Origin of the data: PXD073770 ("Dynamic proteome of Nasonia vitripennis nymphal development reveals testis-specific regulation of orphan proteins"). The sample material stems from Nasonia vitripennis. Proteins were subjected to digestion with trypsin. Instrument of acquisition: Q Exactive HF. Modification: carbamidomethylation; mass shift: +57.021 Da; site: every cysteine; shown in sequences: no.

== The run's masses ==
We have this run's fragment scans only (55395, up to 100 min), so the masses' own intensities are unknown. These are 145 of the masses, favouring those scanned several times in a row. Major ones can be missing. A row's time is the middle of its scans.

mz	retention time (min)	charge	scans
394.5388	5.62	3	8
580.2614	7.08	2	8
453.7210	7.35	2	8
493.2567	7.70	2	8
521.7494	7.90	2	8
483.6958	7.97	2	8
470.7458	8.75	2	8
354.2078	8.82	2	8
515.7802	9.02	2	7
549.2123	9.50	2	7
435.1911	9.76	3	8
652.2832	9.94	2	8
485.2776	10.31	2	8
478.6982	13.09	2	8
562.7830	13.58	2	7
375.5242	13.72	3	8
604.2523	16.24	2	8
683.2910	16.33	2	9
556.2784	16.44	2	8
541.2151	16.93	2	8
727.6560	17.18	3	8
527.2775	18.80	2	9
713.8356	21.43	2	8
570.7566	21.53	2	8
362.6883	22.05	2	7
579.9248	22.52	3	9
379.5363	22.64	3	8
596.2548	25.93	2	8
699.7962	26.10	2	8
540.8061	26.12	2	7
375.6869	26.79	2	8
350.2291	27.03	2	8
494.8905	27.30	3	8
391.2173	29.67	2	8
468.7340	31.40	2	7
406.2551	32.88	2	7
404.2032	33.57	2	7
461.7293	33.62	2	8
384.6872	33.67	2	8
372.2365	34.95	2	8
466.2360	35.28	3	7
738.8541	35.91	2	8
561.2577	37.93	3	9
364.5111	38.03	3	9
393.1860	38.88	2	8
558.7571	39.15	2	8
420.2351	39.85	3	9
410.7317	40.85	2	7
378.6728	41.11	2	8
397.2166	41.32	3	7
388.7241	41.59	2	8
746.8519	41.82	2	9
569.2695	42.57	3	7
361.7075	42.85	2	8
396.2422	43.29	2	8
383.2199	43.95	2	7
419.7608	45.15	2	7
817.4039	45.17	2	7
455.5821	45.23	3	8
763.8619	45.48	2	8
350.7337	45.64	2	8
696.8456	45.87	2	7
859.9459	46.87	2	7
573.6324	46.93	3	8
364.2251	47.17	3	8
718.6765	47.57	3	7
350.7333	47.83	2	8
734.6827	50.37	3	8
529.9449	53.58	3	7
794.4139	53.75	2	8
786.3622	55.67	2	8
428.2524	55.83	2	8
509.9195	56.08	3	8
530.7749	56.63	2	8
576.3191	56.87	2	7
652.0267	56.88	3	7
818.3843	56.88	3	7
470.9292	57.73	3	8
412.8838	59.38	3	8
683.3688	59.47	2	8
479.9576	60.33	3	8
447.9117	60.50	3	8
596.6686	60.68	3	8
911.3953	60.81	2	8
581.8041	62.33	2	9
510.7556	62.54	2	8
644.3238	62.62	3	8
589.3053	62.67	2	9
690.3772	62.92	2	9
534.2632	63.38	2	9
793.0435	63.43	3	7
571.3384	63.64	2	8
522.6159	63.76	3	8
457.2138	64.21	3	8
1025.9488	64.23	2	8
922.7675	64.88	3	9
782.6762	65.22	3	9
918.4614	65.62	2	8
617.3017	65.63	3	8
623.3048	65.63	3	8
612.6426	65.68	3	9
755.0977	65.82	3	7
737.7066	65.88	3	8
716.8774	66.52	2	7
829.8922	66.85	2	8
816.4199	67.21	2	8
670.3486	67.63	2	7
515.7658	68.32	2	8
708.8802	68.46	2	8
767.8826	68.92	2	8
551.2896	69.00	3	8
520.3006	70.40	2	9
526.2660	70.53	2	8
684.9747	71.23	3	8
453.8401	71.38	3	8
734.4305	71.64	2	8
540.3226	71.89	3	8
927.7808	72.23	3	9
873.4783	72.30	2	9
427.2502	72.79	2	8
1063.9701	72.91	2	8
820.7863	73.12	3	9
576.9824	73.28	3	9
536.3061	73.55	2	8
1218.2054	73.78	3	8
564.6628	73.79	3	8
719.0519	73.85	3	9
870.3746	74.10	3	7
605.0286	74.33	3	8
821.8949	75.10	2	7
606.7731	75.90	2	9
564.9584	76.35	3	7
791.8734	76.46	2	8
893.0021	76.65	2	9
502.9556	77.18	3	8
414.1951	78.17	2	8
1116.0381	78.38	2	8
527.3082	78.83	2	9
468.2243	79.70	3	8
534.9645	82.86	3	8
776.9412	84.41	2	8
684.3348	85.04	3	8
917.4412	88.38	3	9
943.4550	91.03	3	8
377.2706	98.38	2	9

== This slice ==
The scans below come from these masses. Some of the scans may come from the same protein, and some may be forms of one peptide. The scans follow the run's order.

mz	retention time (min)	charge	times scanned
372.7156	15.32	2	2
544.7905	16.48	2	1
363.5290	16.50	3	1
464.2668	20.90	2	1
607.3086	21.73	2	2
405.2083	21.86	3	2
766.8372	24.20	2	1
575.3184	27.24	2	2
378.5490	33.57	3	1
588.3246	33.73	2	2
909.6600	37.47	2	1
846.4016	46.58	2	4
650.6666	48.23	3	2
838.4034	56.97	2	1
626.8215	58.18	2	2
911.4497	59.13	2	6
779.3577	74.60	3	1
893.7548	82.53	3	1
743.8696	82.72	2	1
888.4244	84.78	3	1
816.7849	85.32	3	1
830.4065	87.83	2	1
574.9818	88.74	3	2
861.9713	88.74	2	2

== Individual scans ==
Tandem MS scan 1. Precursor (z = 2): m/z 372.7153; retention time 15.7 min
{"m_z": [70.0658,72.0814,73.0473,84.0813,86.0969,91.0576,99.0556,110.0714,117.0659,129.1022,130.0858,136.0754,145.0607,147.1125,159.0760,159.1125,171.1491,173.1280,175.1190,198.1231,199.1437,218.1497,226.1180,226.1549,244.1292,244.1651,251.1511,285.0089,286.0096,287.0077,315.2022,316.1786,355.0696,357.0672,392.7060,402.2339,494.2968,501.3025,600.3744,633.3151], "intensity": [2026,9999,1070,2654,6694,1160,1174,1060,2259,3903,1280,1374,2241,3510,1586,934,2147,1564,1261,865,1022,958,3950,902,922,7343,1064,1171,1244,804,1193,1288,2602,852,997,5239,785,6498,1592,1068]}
Fragment ions: {"imm V": 72.0814, "y2+": 244.1651, "y5+": 501.3025, "y4+": 402.2339, "b3-H2O+": 226.1180, "y1-H2O+": 129.1022, "y1+": 147.1125, "imm K-NH3": 84.0813, "a2+": 117.0659, "b2+": 145.0607, "internal VV-CO": 171.1491, "imm P": 70.0658, "y6+": 600.3744, "internal SA": 159.0760, "y1-NH3+": 130.0858, "y3+": 315.2022, "internal VV": 199.1437, "b3+": 244.1292, "y2-H2O+": 226.1549}
Peptide: GSVVSAPK, high
Protein: ATP synthase subunit gamma (100115633, A0A7M6UG97)

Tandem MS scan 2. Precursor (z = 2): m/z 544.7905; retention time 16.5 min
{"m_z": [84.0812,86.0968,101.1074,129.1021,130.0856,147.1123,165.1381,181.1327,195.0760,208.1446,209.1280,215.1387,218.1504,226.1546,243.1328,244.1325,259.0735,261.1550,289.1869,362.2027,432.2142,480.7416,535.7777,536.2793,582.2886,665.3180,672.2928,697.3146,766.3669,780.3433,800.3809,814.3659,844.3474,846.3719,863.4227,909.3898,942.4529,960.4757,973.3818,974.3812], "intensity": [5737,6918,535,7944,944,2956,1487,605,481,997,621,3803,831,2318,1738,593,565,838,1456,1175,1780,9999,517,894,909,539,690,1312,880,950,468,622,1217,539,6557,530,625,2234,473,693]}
Fragment ions: {"y9++": 480.7416, "y1-H2O+": 129.1021, "y8+": 863.4227, "imm K-NH3": 84.0812, "y1+": 147.1123, "b2+": 226.1546, "y9+": 960.4757, "y8++": 432.2142, "y3+": 289.1869, "b2-H2O+": 208.1446, "y1-NH3+": 130.0856, "p-NH3++": 536.2793, "y7+": 766.3669, "y2+": 218.1504, "internal PPTFND": 672.2928, "b9+": 942.4529, "b2-NH3+": 209.1280, "y6+": 665.3180, "a1+": 101.1074, "p-H2O++": 535.7777, "b7+": 800.3809}
Peptide: KPPTFNDAAK, high
Protein: ATP synthase subunit gamma (100115633, A0A7M6UG97)
Apparently also in the isolation window: IEM[Oxidation]DGYTNK/2 at m/z 543.74, with b2+ 243.1328, y2+ 261.1550, y3+ 362.2027, y5+ 582.2886, y6+ 697.3146, y7+ 844.3474

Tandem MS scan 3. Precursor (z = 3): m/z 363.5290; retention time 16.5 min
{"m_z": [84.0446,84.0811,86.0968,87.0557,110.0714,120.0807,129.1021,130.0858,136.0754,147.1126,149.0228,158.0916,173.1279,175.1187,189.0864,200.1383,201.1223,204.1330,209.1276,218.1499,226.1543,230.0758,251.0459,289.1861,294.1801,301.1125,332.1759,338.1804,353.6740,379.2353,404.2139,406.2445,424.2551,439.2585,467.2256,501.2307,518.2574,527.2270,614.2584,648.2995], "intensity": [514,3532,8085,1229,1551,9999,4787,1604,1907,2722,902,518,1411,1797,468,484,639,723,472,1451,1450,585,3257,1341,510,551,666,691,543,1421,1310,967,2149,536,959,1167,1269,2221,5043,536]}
Same neutral mass as scan 2, at another charge and at about the same time. Recurring here: that scan's b2+, y1+, y2+ and y3+.
Fragment ions: {"imm F": 120.0807, "y1-H2O+": 129.1021, "imm K-NH3": 84.0811, "y1+": 147.1126, "b4+": 424.2551, "y1-NH3+": 130.0858, "y2+": 218.1499, "b2+": 226.1543, "y3+": 289.1861, "y4+": 404.2139, "y5+": 518.2574, "imm N": 87.0557, "y5-NH3+": 501.2307, "b4-H2O+": 406.2445, "y2-NH3+": 201.1223, "internal NDA": 301.1125, "y6-NH3+": 648.2995, "y2-H2O+": 200.1383, "b2-NH3+": 209.1276}
Peptide: KPPTFNDAAK, high
Protein: ATP synthase subunit gamma (100115633, A0A7M6UG97)

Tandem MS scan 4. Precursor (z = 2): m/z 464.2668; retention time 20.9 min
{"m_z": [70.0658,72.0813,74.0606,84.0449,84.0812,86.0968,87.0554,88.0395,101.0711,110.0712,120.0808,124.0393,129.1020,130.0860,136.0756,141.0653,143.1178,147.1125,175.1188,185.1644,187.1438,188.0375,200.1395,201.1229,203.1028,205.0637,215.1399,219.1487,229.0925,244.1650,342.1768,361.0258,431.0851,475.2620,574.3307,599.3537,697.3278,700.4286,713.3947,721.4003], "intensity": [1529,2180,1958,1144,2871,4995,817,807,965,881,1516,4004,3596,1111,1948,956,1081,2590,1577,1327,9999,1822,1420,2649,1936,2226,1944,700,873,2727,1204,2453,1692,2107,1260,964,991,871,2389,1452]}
Fragment ions: {"a2+": 187.1438, "imm L/I": 86.0968, "y1-H2O+": 129.1020, "imm K-NH3": 84.0812, "y2+": 244.1650, "y1+": 147.1125, "y6+": 713.3947, "a1+": 74.0606, "b2+": 215.1399, "imm P": 70.0658, "internal LNN": 342.1768, "imm Q-NH3": 84.0449, "y1-NH3+": 130.0860, "imm Q": 101.0711, "y5+": 599.3537, "imm N": 87.0554}
Peptide: TLNNIQPK, high
Protein: HMG box domain-containing protein (A0A7M7HCP0)

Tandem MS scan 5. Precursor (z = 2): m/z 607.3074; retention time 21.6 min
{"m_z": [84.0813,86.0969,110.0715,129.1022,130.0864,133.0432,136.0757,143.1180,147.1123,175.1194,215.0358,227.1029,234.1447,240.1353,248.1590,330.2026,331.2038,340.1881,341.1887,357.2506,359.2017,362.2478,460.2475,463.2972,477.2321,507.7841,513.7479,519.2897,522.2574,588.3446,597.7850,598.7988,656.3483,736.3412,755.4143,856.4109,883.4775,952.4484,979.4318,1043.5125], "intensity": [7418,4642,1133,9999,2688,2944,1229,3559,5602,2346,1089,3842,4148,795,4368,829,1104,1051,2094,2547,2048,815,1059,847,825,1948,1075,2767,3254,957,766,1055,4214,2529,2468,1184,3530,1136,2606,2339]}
Fragment ions: {"imm L/I": 86.0969, "y6+": 656.3483, "a2+": 143.1180, "y9+": 883.4775, "y10++": 522.2574, "imm C(cam)": 133.0432, "y5+": 519.2897, "y7+": 755.4143, "y1+": 175.1194, "y10+": 1043.5125, "imm H": 110.0715, "y10-NH3++": 513.7479, "p-NH3++": 598.7988}
Peptide: GLCGAVHTGVSR, high
Protein: ATP synthase subunit gamma (100115633, A0A7M6UG97)

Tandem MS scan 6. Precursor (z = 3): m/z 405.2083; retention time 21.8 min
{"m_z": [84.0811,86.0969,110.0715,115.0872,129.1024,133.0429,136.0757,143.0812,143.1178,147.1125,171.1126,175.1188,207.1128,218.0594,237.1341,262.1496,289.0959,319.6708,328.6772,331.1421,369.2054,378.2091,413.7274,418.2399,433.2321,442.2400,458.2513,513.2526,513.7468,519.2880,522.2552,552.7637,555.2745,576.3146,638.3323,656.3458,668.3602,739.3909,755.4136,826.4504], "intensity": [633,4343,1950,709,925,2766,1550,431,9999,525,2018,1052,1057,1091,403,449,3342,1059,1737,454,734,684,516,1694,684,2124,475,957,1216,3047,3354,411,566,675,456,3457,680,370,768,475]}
Same neutral mass as scan 5, in a different charge state and at about the same time. Recurring here: that scan's y1+, y5+, y6+, y7+ and y10++.
Fragment ions: {"a2+": 143.1178, "imm L/I": 86.0969, "y6+": 656.3458, "y10++": 522.2552, "internal CGA": 289.0959, "y5+": 519.2880, "imm C(cam)": 133.0429, "y9++": 442.2400, "b2+": 171.1126, "imm H": 110.0715, "y6++": 328.6772, "y4+": 418.2399, "y10-NH3++": 513.7468, "internal CG": 218.0594, "y6-H2O++": 319.6708, "y1+": 175.1188, "y10-H2O++": 513.2526, "y7+": 755.4136, "y7-H2O++": 369.2054, "y7++": 378.2091, "y9-H2O++": 433.2321, "y8++": 413.7274, "y8+": 826.4504, "y6-H2O+": 638.3323, "b3+": 331.1421, "y2+": 262.1496, "internal VH": 237.1341}
Peptide: GLCGAVHTGVSR, high
Protein: ATP synthase subunit gamma (100115633, A0A7M6UG97)

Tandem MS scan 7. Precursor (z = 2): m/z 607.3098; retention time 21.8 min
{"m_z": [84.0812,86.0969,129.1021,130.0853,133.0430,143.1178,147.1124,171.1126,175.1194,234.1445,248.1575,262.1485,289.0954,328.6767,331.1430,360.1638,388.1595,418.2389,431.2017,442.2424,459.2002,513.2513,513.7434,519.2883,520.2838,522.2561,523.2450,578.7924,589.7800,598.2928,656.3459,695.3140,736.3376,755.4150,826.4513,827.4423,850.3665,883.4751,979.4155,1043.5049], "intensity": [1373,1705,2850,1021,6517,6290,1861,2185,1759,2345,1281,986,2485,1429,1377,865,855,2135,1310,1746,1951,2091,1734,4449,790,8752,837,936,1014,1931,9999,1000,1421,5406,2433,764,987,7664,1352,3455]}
Same neutral mass as scan 6, at another charge and at about the same time. Shared peaks include that scan's y4+, y5+, y6+, y6++, y7+, y8+, y9++ and y10++.
Fragment ions: {"y6+": 656.3459, "y10++": 522.2561, "y9+": 883.4751, "imm C(cam)": 133.0430, "a2+": 143.1178, "y7+": 755.4150, "y5+": 519.2883, "y10+": 1043.5049, "internal CGA": 289.0954, "y8+": 826.4513, "b2+": 171.1126, "y4+": 418.2389, "y10-H2O++": 513.2513, "b5+": 459.2002, "y1+": 175.1194, "y9++": 442.2424, "y10-NH3++": 513.7434, "imm L/I": 86.0969, "y6++": 328.6767, "b3+": 331.1430, "y2+": 262.1485, "y11++": 578.7924}
Peptide: GLCGAVHTGVSR, high
Protein: ATP synthase subunit gamma (100115633, A0A7M6UG97)

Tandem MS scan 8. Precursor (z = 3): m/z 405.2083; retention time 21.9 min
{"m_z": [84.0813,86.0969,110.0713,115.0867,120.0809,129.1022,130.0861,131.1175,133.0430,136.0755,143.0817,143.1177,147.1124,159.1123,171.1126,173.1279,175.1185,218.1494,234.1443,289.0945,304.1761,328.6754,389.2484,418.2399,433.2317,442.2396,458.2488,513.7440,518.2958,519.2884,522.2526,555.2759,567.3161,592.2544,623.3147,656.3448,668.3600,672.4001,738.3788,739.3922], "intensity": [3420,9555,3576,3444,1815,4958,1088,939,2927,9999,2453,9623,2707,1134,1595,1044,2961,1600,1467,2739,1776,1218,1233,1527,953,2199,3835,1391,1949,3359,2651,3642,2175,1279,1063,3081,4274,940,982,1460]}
The same precursor as scan 6 and at about the same time. The peaks in common include scan 6's b2+, y1+, y4+, y5+, y6+, y6++, y9++ and y10++.
Fragment ions: {"a2+": 143.1177, "imm L/I": 86.0969, "imm H": 110.0713, "y5+": 519.2884, "y6+": 656.3448, "y1+": 175.1185, "imm C(cam)": 133.0430, "internal CGA": 289.0945, "y10++": 522.2526, "y9++": 442.2396, "b2+": 171.1126, "y4+": 418.2399, "y10-NH3++": 513.7440, "y6++": 328.6754, "y9-H2O++": 433.2317}
Peptide: GLCGAVHTGVSR, high
Protein: ATP synthase subunit gamma (100115633, A0A7M6UG97)

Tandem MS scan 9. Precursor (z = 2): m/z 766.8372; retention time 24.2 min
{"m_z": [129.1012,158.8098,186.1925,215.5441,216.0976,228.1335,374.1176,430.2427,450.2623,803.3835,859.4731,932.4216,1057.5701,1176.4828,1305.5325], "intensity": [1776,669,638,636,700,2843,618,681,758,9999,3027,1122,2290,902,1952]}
Fragment ions: {"y7+": 803.3835, "b2+": 228.1335, "y11+": 1305.5325, "y8+": 932.4216, "y10+": 1176.4828, "internal EDE": 374.1176}
Peptide: INEDEEPSNCAVR, fairly high
Protein: m7GpppN-mRNA hydrolase (A0A7M7QNI1)

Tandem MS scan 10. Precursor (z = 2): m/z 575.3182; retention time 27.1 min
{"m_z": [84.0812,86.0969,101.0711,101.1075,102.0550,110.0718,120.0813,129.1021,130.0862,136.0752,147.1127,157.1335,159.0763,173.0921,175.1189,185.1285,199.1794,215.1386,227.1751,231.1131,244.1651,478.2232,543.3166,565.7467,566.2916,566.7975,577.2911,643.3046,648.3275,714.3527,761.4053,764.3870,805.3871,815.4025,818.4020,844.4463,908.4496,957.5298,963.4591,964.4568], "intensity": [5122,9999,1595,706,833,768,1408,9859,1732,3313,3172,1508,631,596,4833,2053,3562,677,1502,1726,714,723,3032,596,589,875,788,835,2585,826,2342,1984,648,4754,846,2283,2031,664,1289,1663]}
Fragment ions: {"imm L/I": 86.0969, "imm K-NH3": 84.0812, "y1+": 175.1189, "p-CH4SO++": 543.3166, "y6+": 648.3275, "y7+": 761.4053, "y8-CH4SO+": 844.4463, "y8+": 908.4496, "p-NH3++": 566.7975, "y5+": 577.2911, "y4+": 478.2232, "a1+": 101.1075, "y9-CH4SO+": 957.5298}
Peptide: KLM[Oxidation]IAVTSDR, high
Protein: ATP synthase subunit gamma (100115633, A0A7M6UG97)

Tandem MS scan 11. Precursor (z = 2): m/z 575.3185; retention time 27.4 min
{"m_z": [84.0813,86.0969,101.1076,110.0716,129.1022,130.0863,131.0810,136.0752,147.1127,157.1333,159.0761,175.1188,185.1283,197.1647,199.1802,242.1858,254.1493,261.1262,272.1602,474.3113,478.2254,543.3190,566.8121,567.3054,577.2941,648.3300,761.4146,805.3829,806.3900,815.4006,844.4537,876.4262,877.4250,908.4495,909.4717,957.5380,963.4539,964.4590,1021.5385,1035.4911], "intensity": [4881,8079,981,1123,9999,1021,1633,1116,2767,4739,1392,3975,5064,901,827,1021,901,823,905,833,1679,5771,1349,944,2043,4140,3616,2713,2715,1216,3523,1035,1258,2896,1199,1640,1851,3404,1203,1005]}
Same precursor as scan 10 and at about the same time. Recurring here: that scan's y1+, y4+, y5+, y6+, y7+ and y8+.
Fragment ions: {"imm L/I": 86.0969, "p-CH4SO++": 543.3190, "imm K-NH3": 84.0813, "y6+": 648.3300, "y1+": 175.1188, "y7+": 761.4146, "y8-CH4SO+": 844.4537, "y8+": 908.4495, "y5+": 577.2941, "y4+": 478.2254, "y9-CH4SO+": 957.5380, "y9+": 1021.5385, "b2+": 242.1858, "a1+": 101.1076}
Peptide: KLM[Oxidation]IAVTSDR, high
Protein: ATP synthase subunit gamma (100115633, A0A7M6UG97)
Apparently also in the isolation window: LASAGCDNIVK/2 at m/z 574.29, with y1+ 147.1127, b2+ 185.1283, b3+ 272.1602, y7+ 805.3829, y8+ 876.4262, y9+ 963.4539

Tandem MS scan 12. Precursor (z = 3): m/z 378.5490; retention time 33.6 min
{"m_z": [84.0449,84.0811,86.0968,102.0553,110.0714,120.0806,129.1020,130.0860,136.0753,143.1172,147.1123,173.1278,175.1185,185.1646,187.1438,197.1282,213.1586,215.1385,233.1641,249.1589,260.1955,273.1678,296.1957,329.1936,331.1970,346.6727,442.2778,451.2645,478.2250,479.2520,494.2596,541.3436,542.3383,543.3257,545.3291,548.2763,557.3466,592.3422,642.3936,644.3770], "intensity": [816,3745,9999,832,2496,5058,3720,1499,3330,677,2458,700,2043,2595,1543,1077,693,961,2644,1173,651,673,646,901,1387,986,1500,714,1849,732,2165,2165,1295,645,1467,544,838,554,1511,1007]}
Fragment ions: {"imm L/I": 86.0968, "imm K-NH3": 84.0811, "y9-H2O++": 494.2596, "y1+": 175.1185, "y4+": 478.2250, "b5+": 557.3466}
Peptide: KLMIAVTSDR, fairly high
Protein: ATP synthase subunit gamma (100115633, A0A7M6UG97)

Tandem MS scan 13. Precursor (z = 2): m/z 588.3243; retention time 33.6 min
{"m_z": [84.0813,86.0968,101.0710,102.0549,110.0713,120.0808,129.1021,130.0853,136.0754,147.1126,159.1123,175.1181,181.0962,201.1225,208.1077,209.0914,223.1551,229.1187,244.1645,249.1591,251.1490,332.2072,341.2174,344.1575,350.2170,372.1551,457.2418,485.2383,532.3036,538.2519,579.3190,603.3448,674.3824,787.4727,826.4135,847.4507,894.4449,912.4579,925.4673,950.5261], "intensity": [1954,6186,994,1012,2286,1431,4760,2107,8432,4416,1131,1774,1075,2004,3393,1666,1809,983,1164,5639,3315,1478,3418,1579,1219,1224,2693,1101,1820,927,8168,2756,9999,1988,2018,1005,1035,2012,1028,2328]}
Fragment ions: {"y7+": 674.3824, "imm Y": 136.0754, "p-H2O++": 579.3190, "imm L/I": 86.0968, "y1-H2O+": 129.1021, "y1+": 147.1126, "b2-H2O+": 208.1077, "y6+": 603.3448, "y9+": 950.5261, "y1-NH3+": 130.0853, "b9-H2O+": 912.4579, "internal TV": 201.1225, "y8+": 787.4727, "imm K-NH3": 84.0813, "y5+": 532.3036, "b2-NH3+": 209.0914, "b3-NH3+": 372.1551, "b4-NH3+": 485.2383, "a1+": 101.0710}
Peptide: QPYIAAANTVK, high
Protein: HMG box domain-containing protein (A0A7M7HCP0)

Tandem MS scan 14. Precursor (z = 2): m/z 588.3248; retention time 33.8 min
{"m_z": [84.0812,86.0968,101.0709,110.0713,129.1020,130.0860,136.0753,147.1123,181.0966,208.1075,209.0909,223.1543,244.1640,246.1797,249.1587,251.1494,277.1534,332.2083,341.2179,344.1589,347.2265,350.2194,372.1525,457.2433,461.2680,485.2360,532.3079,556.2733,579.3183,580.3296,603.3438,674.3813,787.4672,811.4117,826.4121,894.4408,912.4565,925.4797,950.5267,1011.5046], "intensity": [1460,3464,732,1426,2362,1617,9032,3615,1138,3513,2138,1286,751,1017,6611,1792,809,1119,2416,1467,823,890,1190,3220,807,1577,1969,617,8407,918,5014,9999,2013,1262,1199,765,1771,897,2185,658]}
Same precursor as scan 13 and at about the same time. The peaks in common include that scan's y1+, y5+, y6+, y7+, y8+ and y9+.
Fragment ions: {"y7+": 674.3813, "imm Y": 136.0753, "p-H2O++": 579.3183, "internal YI-CO": 249.1587, "y6+": 603.3438, "y1+": 147.1123, "b2-H2O+": 208.1075, "imm L/I": 86.0968, "y1-H2O+": 129.1020, "y9+": 950.5267, "b2-NH3+": 209.0909, "y8+": 787.4672, "y5+": 532.3079, "b9-H2O+": 912.4565, "y1-NH3+": 130.0860, "b4-NH3+": 485.2360, "imm K-NH3": 84.0812, "b8-H2O+": 811.4117, "b3-NH3+": 372.1525, "y2+": 246.1797, "y3+": 347.2265, "internal YI": 277.1534, "y4+": 461.2680, "a1+": 101.0709, "b5-NH3+": 556.2733}
Peptide: QPYIAAANTVK, high
Protein: HMG box domain-containing protein (A0A7M7HCP0)
Apparently also in the isolation window: HLVPCVEPPK/2 at m/z 588.32, with y2+ 244.1640, b2+ 251.1494, y3+ 341.2179, b3+ 350.2194, y7+ 826.4121, y8+ 925.4797

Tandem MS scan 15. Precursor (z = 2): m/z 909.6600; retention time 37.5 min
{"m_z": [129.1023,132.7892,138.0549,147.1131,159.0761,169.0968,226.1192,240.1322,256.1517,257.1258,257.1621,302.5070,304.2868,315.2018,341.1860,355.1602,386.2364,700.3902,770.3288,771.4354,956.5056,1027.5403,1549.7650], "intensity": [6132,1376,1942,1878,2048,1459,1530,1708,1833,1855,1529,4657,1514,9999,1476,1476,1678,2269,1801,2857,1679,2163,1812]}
Fragment ions: none made
Peptide: not identified

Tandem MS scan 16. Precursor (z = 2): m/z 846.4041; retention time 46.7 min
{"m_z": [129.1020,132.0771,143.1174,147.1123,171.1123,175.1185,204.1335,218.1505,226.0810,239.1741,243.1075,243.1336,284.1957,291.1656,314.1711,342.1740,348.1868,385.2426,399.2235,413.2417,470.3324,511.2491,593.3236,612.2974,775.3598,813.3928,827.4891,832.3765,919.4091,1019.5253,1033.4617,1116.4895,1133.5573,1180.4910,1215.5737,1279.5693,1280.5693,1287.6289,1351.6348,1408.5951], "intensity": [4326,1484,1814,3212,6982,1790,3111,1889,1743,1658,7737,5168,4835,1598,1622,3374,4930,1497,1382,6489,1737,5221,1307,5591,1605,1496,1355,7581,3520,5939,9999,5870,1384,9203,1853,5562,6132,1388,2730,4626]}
Fragment ions: {"y10+": 1033.4617, "y11+": 1180.4910, "y8+": 832.3765, "b2+": 171.1123, "b4+": 413.2417, "y12+ M+1": 1280.5693, "y11-CH4SO+": 1116.4895, "y6+": 612.2974, "y12+": 1279.5693, "y5+": 511.2491, "internal IE": 243.1336, "y4+": 348.1868, "b3+": 284.1957, "y13+": 1408.5951, "y1-H2O+": 129.1020, "y9+": 919.4091, "y1+": 147.1123, "y2+": 204.1335, "a2+": 143.1174, "internal AIE": 314.1711, "y7+": 775.3598, "y3+": 291.1656, "a4+": 385.2426}
Peptide: VAIEVM[Oxidation]NSGYTYGSGK, high
Protein: ATP synthase subunit gamma (100115633, A0A7M6UG97)
Apparently also in the isolation window: NQVAM[Oxidation]NPNNTIFDAK/2 at m/z 846.90, with y2+ 218.1505, b2+ 243.1075, b3+ 342.1740, y5+ 593.3236, y10+ 1133.5573, y12+ 1351.6348

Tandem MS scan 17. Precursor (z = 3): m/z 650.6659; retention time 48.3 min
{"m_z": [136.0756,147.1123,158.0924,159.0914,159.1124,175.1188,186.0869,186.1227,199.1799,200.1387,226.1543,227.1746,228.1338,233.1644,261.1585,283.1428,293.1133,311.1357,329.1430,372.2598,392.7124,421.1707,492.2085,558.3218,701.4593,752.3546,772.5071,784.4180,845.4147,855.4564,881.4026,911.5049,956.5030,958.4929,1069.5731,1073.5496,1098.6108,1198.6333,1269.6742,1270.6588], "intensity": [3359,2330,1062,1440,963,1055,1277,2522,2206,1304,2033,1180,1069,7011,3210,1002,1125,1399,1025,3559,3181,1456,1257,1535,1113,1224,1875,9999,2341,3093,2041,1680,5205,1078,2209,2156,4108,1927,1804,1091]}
Fragment ions: {"y7+": 784.4180, "a2+": 233.1644, "y9+": 956.5030, "y3+": 372.2598, "imm Y": 136.0756, "b2+": 261.1585, "y7++": 392.7124, "y8+": 855.4564, "y15++": 845.4147, "y1+": 147.1123, "y10+": 1069.5731, "b7+": 881.4026, "internal PK": 226.1543, "y11+": 1198.6333, "y12+": 1269.6742, "y5+": 558.3218, "internal YEQ": 421.1707, "internal FY": 311.1357, "internal YEQA": 492.2085, "b6+": 752.3546, "internal YE": 293.1133, "internal EQA": 329.1430, "internal FY-CO": 283.1428}
Peptide: IFYEQAEITAPEGEPKK, high
Protein: ATP synthase subunit gamma (100115633, A0A7M6UG97)

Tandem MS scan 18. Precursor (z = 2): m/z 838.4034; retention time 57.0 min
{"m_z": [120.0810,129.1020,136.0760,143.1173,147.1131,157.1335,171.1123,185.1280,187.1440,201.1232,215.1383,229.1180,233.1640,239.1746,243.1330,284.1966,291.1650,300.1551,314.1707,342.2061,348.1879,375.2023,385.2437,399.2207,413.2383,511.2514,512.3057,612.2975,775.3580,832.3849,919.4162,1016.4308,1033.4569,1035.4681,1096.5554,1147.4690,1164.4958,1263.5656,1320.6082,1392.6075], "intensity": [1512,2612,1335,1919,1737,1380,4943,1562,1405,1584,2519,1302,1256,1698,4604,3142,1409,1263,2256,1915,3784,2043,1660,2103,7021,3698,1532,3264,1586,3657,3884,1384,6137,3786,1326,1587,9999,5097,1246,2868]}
Relative to scan 16, the neutral mass is about 16.00 Da lighter. Shared peaks include that scan's y3+, y4+, y5+, y6+, y7+, y8+, y9+ and y10+. Shifted by that mass: that scan's y11+ to 1164.4958, y12+ to 1263.5656, y13+ to 1392.6075.
Fragment ions: {"y11+": 1164.4958, "b4+": 413.2383, "y10+": 1033.4569, "y12+": 1263.5656, "b2+": 171.1123, "internal IE": 243.1330, "y9+": 919.4162, "y4+": 348.1879, "y5+": 511.2514, "y8+": 832.3849, "y6+": 612.2975, "b3+": 284.1966, "y13+": 1392.6075, "y1-H2O+": 129.1020, "internal IE-CO": 215.1383, "internal AIE": 314.1707, "a2+": 143.1173, "y1+": 147.1131, "a4+": 385.2437, "y11-NH3+": 1147.4690, "y7+": 775.3580, "internal EV-CO": 201.1232, "internal AI": 185.1280, "b5+": 512.3057, "y3+": 291.1650, "y10-NH3+": 1016.4308, "internal AI-CO": 157.1335, "imm Y": 136.0760, "internal EV": 229.1180}
Peptide: VAIEVMNSGYTYGSGK, high
Protein: ATP synthase subunit gamma (100115633, A0A7M6UG97)

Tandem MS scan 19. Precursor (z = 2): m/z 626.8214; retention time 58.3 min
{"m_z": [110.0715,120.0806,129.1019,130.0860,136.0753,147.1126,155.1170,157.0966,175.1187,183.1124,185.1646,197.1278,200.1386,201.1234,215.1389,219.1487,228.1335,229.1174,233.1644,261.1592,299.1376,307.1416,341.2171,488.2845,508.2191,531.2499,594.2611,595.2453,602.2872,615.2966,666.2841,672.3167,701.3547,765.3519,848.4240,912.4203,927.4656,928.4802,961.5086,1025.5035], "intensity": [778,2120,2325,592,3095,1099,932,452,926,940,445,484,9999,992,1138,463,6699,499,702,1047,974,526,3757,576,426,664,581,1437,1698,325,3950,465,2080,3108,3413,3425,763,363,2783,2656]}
Fragment ions: {"a2+": 200.1386, "b2+": 228.1335, "y6+": 666.2841, "b3+": 341.2171, "y8+": 912.4203, "y8-CH4SO+": 848.4240, "y7+": 765.3519, "y9-CH4SO+": 961.5086, "y9+": 1025.5035, "imm F": 120.0806, "y7-CH4SO+": 701.3547, "y6-CH4SO+": 602.2872, "y5+": 595.2453, "internal LF": 261.1592, "y1+": 175.1187, "internal LF-CO": 233.1644, "y5-CH4SO+": 531.2499, "b4+": 488.2845, "y4+": 508.2191}
Peptide: NILFVASEM[Oxidation]GR, high
Protein: ATP synthase subunit gamma (100115633, A0A7M6UG97)

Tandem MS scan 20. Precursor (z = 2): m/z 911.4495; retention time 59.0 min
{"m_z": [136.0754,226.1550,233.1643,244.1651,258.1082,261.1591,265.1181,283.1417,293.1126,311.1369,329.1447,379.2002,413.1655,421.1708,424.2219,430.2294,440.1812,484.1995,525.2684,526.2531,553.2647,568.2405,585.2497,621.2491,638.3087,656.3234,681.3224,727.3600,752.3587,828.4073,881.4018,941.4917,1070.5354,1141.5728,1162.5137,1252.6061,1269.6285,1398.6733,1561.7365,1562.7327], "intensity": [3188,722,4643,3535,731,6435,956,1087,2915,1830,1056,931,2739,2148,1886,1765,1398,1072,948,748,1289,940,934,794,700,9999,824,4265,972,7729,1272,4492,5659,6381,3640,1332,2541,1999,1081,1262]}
Against scan 17, this peptide measures about 128.09 Da lighter. The peaks in common include that scan's b2+, b6+ and b7+. Shifted by that mass: scan 17's y3+ to 244.1651 (y2+ here), y5+ to 430.2294 (y4+ here), y7+ to 656.3234 (y6+ here), y8+ to 727.3600 (y7+ here), y9+ to 828.4073 (y8+ here).
Fragment ions: {"y6+": 656.3234, "y8+": 828.4073, "b2+": 261.1591, "y11+": 1141.5728, "y10+": 1070.5354, "a2+": 233.1643, "y9+": 941.4917, "y7+": 727.3600, "y2+": 244.1651, "imm Y": 136.0754, "internal YE": 293.1126, "internal PEGE": 413.1655, "y12+": 1269.6285, "internal YEQ": 421.1708, "y13+": 1398.6733, "b3+": 424.2219, "internal FY": 311.1369, "y4+": 430.2294, "internal FYE": 440.1812, "y12-NH3+": 1252.6061, "b4+": 553.2647, "b7+": 881.4018, "y14+ M+1": 1562.7327, "internal FY-CO": 283.1417, "y14+": 1561.7365, "internal EQA": 329.1447, "b6+": 752.3587, "internal YE-CO": 265.1181, "a4+": 525.2684, "internal FYEQ": 568.2405, "b5+": 681.3224, "internal EQ": 258.1082, "y2-H2O+": 226.1550, "y6-H2O+": 638.3087}
Peptide: IFYEQAEITAPEGEPK, high
Protein: ATP synthase subunit gamma (100115633, A0A7M6UG97)

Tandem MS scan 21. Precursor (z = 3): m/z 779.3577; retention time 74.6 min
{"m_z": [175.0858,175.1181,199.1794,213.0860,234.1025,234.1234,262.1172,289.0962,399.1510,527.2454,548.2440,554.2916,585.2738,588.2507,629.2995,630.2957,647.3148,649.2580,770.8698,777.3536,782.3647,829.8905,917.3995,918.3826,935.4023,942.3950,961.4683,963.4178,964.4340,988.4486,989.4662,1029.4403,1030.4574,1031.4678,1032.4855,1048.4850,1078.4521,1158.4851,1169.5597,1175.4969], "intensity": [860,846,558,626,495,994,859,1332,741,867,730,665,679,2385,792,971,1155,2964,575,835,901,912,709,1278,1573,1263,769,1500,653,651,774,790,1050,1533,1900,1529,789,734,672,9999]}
Fragment ions: none made
Peptide: no peptide assigned

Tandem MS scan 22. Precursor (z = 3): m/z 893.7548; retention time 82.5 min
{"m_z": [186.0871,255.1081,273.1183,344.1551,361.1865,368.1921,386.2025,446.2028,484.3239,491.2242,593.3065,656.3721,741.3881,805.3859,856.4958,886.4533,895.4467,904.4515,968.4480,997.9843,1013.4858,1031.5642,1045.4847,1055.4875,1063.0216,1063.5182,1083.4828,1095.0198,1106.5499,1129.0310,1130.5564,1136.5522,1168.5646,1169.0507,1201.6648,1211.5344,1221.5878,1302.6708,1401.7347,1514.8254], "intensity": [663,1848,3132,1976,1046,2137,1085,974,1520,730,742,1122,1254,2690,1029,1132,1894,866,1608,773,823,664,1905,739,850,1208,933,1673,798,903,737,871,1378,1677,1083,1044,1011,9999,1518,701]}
Fragment ions: {"b3+": 273.1183, "y7+": 805.3859, "b4+": 344.1551, "y17++": 1045.4847, "b3-H2O+": 255.1081, "y18++": 1095.0198, "y8+": 968.4480, "y7-CH4SO+": 741.3881, "y18-CH4SO++ M+1": 1063.5182, "internal FVN": 361.1865, "y10+": 1211.5344, "y9+": 1083.4828, "y8-CH4SO+": 904.4515, "y18-CH4SO++": 1063.0216, "y17-CH4SO++": 1013.4858, "y5+": 593.3065, "b5+": 491.2242}
Peptide: SANAFVNFVQDFKQDYPDM[Oxidation]ITGR, fairly high
Protein: HMG box domain-containing protein (A0A7M7HCP0)
Apparently also in the isolation window: NGTIVPVEITCSLLDR/2 at m/z 893.97, with b4+ 386.2025, y9+ 1106.5499, y11+ 1302.6708, y12+ 1401.7347, y13+ 1514.8254

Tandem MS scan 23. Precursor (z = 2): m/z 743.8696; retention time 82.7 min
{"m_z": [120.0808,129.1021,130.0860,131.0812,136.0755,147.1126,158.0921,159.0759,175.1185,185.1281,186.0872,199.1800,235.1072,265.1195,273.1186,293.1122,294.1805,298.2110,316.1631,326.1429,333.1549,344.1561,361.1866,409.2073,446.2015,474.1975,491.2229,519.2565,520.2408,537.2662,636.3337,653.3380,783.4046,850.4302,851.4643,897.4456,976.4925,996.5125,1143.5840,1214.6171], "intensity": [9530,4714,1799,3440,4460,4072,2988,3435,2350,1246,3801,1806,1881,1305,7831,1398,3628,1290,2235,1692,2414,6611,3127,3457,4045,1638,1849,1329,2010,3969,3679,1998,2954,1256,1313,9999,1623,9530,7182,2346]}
Relative to scan 22, this peptide measures about 1192.52 Da lighter. Recurring here: scan 22's b3+, b4+ and b5+.
Fragment ions: {"y7+": 897.4456, "imm F": 120.0808, "y8+": 996.5125, "b3+": 273.1186, "y9+": 1143.5840, "b4+": 344.1561, "y1-H2O+": 129.1021, "y1+": 147.1126, "y4+": 537.2662, "internal AN": 186.0872, "y5+": 636.3337, "y2+": 294.1805, "y3+": 409.2073, "a2+": 131.0812, "b2+": 159.0759, "internal FVN": 361.1866, "internal AN-CO": 158.0921, "y6+": 783.4046, "internal NAF": 333.1549, "y10+": 1214.6171, "a4+": 316.1631, "y4-NH3+": 520.2408, "b5+": 491.2229, "y1-NH3+": 130.0860, "b4-H2O+": 326.1429, "b5-NH3+": 474.1975, "y4-H2O+": 519.2565}
Peptide: SANAFVNFVQDFK, high
Protein: HMG box domain-containing protein (A0A7M7HCP0)

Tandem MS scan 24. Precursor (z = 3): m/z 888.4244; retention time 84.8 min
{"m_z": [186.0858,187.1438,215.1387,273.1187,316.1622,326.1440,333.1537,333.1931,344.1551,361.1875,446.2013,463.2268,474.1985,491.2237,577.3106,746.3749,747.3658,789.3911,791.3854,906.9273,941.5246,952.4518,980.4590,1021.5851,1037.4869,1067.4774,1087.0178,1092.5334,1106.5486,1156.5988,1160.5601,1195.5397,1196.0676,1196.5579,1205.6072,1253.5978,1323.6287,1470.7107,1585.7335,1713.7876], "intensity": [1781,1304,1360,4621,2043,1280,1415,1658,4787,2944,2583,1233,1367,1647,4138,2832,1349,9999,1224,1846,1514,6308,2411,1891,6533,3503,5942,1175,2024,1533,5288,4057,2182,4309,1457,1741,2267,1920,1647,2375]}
Against scan 22, the neutral mass is about 15.99 Da lighter. Shared peaks include that scan's b3+, b4+ and b5+. Moved by the same mass: scan 22's y5+ to 577.3106, y7+ to 789.3911, y8+ to 952.4518, y9+ to 1067.4774, y10+ to 1195.5397.
Fragment ions: {"y7+": 789.3911, "y17++": 1037.4869, "y8+": 952.4518, "y18++": 1087.0178, "y19++": 1160.5601, "b4+": 344.1551, "b3+": 273.1187, "y5+": 577.3106, "y10+": 1195.5397, "y9+": 1067.4774, "internal FVN": 361.1875, "y16++": 980.4590, "y14+": 1713.7876, "y11+": 1323.6287, "y20++": 1196.0676, "y3-NH3+": 316.1622, "y12+": 1470.7107, "y15++": 906.9273, "internal AN": 186.0858, "b5+": 491.2237, "y13+": 1585.7335, "internal NAF": 333.1537, "b5-NH3+": 474.1985, "internal IT": 215.1387, "internal IT-CO": 187.1438, "b4-H2O+": 326.1440, "a5+": 463.2268}
Peptide: SANAFVNFVQDFKQDYPDMITGR, high
Protein: HMG box domain-containing protein (A0A7M7HCP0)

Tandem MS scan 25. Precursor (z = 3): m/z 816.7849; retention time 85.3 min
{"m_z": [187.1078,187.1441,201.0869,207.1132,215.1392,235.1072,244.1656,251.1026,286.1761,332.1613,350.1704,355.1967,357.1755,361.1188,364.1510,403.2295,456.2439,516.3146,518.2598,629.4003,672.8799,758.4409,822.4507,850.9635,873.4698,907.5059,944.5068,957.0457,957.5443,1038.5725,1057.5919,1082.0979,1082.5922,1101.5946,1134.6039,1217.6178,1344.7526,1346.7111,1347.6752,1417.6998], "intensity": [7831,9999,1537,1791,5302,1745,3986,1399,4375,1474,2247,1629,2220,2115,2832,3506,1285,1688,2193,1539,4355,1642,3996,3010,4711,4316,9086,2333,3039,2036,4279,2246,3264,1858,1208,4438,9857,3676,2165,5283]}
Fragment ions: {"y13+": 1344.7526, "b2+": 187.1078, "b3+": 286.1761, "y13++": 672.8799, "y17++": 907.5059, "y2+": 244.1656, "y20++ M+1": 1082.5922, "y18++ M+1": 957.5443, "y16++": 850.9635, "y18++": 957.0457, "internal VSY": 350.1704, "y20++": 1082.0979, "internal IDQ": 357.1755, "b5-H2O+": 518.2598, "y19++": 1038.5725, "b4-H2O+": 355.1967, "internal VSY-H2O": 332.1613, "internal VIDQ": 456.2439}
Peptide: SVVSYVIDQLPLFDKGSVVSAPK, fairly high
Protein: ATP synthase subunit gamma (100115633, A0A7M6UG97)
Apparently also in the isolation window: TIAECLADELINAAK/2 at m/z 816.42, with b2+ 215.1392, y4+ 403.2295, y5+ 516.3146, y6+ 629.4003, y7+ 758.4409, y8+ 873.4698, y9+ 944.5068, y10+ 1057.5919, y11+ 1217.6178, y13+ 1417.6998

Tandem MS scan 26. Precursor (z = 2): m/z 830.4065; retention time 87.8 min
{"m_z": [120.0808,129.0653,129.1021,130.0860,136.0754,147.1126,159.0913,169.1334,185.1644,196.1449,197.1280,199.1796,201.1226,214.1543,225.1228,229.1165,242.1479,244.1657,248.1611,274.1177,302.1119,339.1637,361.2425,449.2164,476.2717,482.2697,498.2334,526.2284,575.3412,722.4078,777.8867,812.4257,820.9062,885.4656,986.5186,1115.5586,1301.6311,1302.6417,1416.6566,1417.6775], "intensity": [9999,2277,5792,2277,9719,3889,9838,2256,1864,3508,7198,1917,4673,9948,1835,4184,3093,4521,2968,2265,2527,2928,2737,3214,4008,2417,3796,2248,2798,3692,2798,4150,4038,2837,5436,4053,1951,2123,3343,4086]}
Fragment ions: {"imm F": 120.0808, "a2+": 214.1543, "imm W": 159.0913, "imm Y": 136.0754, "y1-H2O+": 129.1021, "y8+": 986.5186, "internal ID-CO": 201.1226, "internal ID": 229.1165, "y9+": 1115.5586, "p-NH3++": 820.9062, "y4+": 476.2717, "y1+": 147.1126, "y6+": 722.4078, "y11+": 1416.6566, "b2+": 242.1479, "y2+": 248.1611, "b3-H2O+": 339.1637, "y7+": 885.4656, "y5+": 575.3412, "y3+": 361.2425, "internal DW": 302.1119, "y1-NH3+": 130.0860, "internal DW-CO": 274.1177, "b4-NH3+": 526.2284, "y10+ M+1": 1302.6417, "y10+": 1301.6311, "b2-NH3+": 225.1228}
Peptide: QIDWETYFVDLTK via the M+2 peak, fairly high
Protein: Fatty acyl-CoA reductase (100115711, A0A7M7G670)

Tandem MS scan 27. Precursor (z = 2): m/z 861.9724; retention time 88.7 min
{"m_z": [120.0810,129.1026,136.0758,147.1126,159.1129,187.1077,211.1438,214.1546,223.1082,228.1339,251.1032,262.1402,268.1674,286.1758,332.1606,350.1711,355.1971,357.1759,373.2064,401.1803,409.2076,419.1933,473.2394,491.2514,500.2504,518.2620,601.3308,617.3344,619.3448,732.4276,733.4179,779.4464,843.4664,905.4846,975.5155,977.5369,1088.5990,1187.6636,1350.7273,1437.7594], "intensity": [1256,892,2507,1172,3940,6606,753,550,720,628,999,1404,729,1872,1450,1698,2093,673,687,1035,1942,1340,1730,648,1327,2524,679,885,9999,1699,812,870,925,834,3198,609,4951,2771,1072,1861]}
Relative to scan 25, this peptide measures about 725.40 Da lighter. The peaks in common include scan 25's b2+ and b3+. Shifted by that mass: that scan's y13+ to 619.3448 (y5+ here).
Fragment ions: {"y5+": 619.3448, "b2+": 187.1077, "y9+": 1088.5990, "a2+": 159.1129, "y8+": 975.5155, "y10+": 1187.6636, "b5-H2O+": 518.2620, "imm Y": 136.0758, "b4-H2O+": 355.1971, "y3+": 409.2076, "b3+": 286.1758, "y12+": 1437.7594, "internal PLFD": 473.2394, "y6+": 732.4276, "internal VSY": 350.1711, "internal VSY-H2O": 332.1606, "y2+": 262.1402, "imm F": 120.0810, "y1+": 147.1126, "y11+": 1350.7273, "internal SY": 251.1032, "y7-NH3+": 843.4664, "y1-H2O+": 129.1026, "b6-H2O+": 617.3344, "internal LP": 211.1438, "b3-H2O+": 268.1674, "internal SY-CO": 223.1082, "b4+": 373.2064, "y5-H2O+": 601.3308, "internal IDQ": 357.1759, "internal YVID": 491.2514}
Peptide: SVVSYVIDQLPLFDK, high
Protein: ATP synthase subunit gamma (100115633, A0A7M6UG97)

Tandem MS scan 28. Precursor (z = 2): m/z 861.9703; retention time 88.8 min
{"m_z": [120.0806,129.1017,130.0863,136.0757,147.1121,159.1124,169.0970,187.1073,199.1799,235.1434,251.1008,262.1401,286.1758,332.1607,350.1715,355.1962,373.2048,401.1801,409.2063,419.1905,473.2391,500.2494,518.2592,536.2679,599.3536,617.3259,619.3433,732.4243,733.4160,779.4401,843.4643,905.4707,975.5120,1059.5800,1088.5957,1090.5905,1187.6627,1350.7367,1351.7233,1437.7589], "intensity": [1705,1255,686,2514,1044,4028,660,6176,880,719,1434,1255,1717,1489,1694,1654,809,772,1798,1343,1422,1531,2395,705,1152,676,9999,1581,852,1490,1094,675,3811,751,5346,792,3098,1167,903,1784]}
The same precursor as scan 27 and at about the same time. Recurring here: scan 27's y3+, y5+, y6+, y8+, y9+, y10+, y11+ and y12+.
Fragment ions: {"y5+": 619.3433, "b2+": 187.1073, "y9+": 1088.5957, "a2+": 159.1124, "y8+": 975.5120, "y10+": 1187.6627, "imm Y": 136.0757, "b5-H2O+": 518.2592, "y3+": 409.2063, "y12+": 1437.7589, "b3+": 286.1758, "imm F": 120.0806, "internal VSY": 350.1715, "b4-H2O+": 355.1962, "y6+": 732.4243, "internal VSY-H2O": 332.1607, "internal SY": 251.1008, "internal PLFD": 473.2391, "y1-H2O+": 129.1017, "y2+": 262.1401, "y11+": 1350.7367, "y7-NH3+": 843.4643, "y1+": 147.1121, "b4+": 373.2048, "b5+": 536.2679, "y1-NH3+": 130.0863, "b6-H2O+": 617.3259, "b2-H2O+": 169.0970}
Peptide: SVVSYVIDQLPLFDK, high
Protein: ATP synthase subunit gamma (100115633, A0A7M6UG97)

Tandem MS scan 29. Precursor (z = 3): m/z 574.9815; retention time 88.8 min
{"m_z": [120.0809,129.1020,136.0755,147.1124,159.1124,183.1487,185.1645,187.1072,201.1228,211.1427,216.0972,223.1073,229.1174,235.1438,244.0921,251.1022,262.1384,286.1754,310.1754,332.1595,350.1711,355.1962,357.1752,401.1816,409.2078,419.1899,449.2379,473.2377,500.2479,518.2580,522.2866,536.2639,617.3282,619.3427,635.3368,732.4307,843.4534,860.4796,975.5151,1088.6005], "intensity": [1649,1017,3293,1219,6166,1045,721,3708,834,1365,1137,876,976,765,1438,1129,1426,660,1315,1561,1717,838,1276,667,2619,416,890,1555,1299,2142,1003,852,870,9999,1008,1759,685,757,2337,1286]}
Same neutral mass as scan 28, in a different charge state and at about the same time. Recurring here: scan 28's b5+, y1+, y2+, y3+, y5+, y6+, y8+ and y9+.
Fragment ions: {"y5+": 619.3427, "a2+": 159.1124, "b2+": 187.1072, "imm Y": 136.0755, "y3+": 409.2078, "y8+": 975.5151, "b5-H2O+": 518.2580, "y6+": 732.4307, "internal VSY": 350.1711, "imm F": 120.0809, "internal VSY-H2O": 332.1595, "internal PLFD": 473.2377, "internal DQ": 244.0921, "y2+": 262.1384, "internal LP": 211.1427, "y5++": 310.1754, "y9+": 1088.6005, "internal IDQ": 357.1752, "y1+": 147.1124, "internal DQ-CO": 216.0972, "internal SY": 251.1022, "internal LP-CO": 183.1487, "y1-H2O+": 129.1020, "b6+": 635.3368, "y4+": 522.2866, "internal ID": 229.1174, "internal VVSY": 449.2379, "internal SY-CO": 223.1073, "b6-H2O+": 617.3282, "b5+": 536.2639, "b4-H2O+": 355.1962, "internal ID-CO": 201.1228, "y7+": 860.4796, "y7-NH3+": 843.4534, "b3+": 286.1754}
Peptide: SVVSYVIDQLPLFDK, high
Protein: ATP synthase subunit gamma (100115633, A0A7M6UG97)

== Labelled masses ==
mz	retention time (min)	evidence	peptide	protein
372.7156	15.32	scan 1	GSVVSAPK	ATP synthase subunit gamma (A0A7M6UG97)
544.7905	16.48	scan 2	KPPTFNDAAK	ATP synthase subunit gamma (A0A7M6UG97)
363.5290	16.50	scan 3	KPPTFNDAAK	ATP synthase subunit gamma (A0A7M6UG97)
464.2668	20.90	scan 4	TLNNIQPK	HMG box domain-containing protein (A0A7M7HCP0)
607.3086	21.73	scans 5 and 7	GLCGAVHTGVSR	ATP synthase subunit gamma (A0A7M6UG97)
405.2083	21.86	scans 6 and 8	GLCGAVHTGVSR	ATP synthase subunit gamma (A0A7M6UG97)
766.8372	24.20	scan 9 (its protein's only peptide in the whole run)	INEDEEPSNCAVR	m7GpppN-mRNA hydrolase (A0A7M7QNI1) (rests on one peptide)
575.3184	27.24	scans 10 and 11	KLM[Oxidation]IAVTSDR	ATP synthase subunit gamma (A0A7M6UG97)
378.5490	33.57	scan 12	KLMIAVTSDR	ATP synthase subunit gamma (A0A7M6UG97)
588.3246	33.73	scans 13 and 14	QPYIAAANTVK	HMG box domain-containing protein (A0A7M7HCP0)
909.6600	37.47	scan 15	not assigned	-
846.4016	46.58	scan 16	VAIEVM[Oxidation]NSGYTYGSGK	ATP synthase subunit gamma (A0A7M6UG97)
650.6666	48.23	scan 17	IFYEQAEITAPEGEPKK	ATP synthase subunit gamma (A0A7M6UG97)
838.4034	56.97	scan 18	VAIEVMNSGYTYGSGK	ATP synthase subunit gamma (A0A7M6UG97)
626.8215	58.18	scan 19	NILFVASEM[Oxidation]GR	ATP synthase subunit gamma (A0A7M6UG97)
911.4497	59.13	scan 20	IFYEQAEITAPEGEPK	ATP synthase subunit gamma (A0A7M6UG97)
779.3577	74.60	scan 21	not assigned	-
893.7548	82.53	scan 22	SANAFVNFVQDFKQDYPDM[Oxidation]ITGR	HMG box domain-containing protein (A0A7M7HCP0)
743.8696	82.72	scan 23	SANAFVNFVQDFK	HMG box domain-containing protein (A0A7M7HCP0)
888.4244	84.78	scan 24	SANAFVNFVQDFKQDYPDMITGR	HMG box domain-containing protein (A0A7M7HCP0)
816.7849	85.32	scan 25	SVVSYVIDQLPLFDKGSVVSAPK	ATP synthase subunit gamma (A0A7M6UG97)
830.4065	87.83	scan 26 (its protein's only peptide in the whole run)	QIDWETYFVDLTK via the M+2 peak	Fatty acyl-CoA reductase (A0A7M7G670) (rests on one peptide)
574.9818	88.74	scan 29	SVVSYVIDQLPLFDK	ATP synthase subunit gamma (A0A7M6UG97)
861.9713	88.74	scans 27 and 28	SVVSYVIDQLPLFDK	ATP synthase subunit gamma (A0A7M6UG97)

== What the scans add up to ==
- Scans 1, 2, 3, 5, 6, 7, 8, 10, 11, 12, 16, 17, 18, 19, 20, 25, 27, 28 and 29: 10 peptides of ATP synthase subunit gamma (100115633, A0A7M6UG97). These scans cover residues 73-110, 146-182 and 190-212 of its 296 residues.
- Scans 4, 13, 14, 22, 23 and 24: 4 peptides of HMG box domain-containing protein (A0A7M7HCP0). These scans cover residues 105-112, 116-138 and 157-167 of its 236 residues.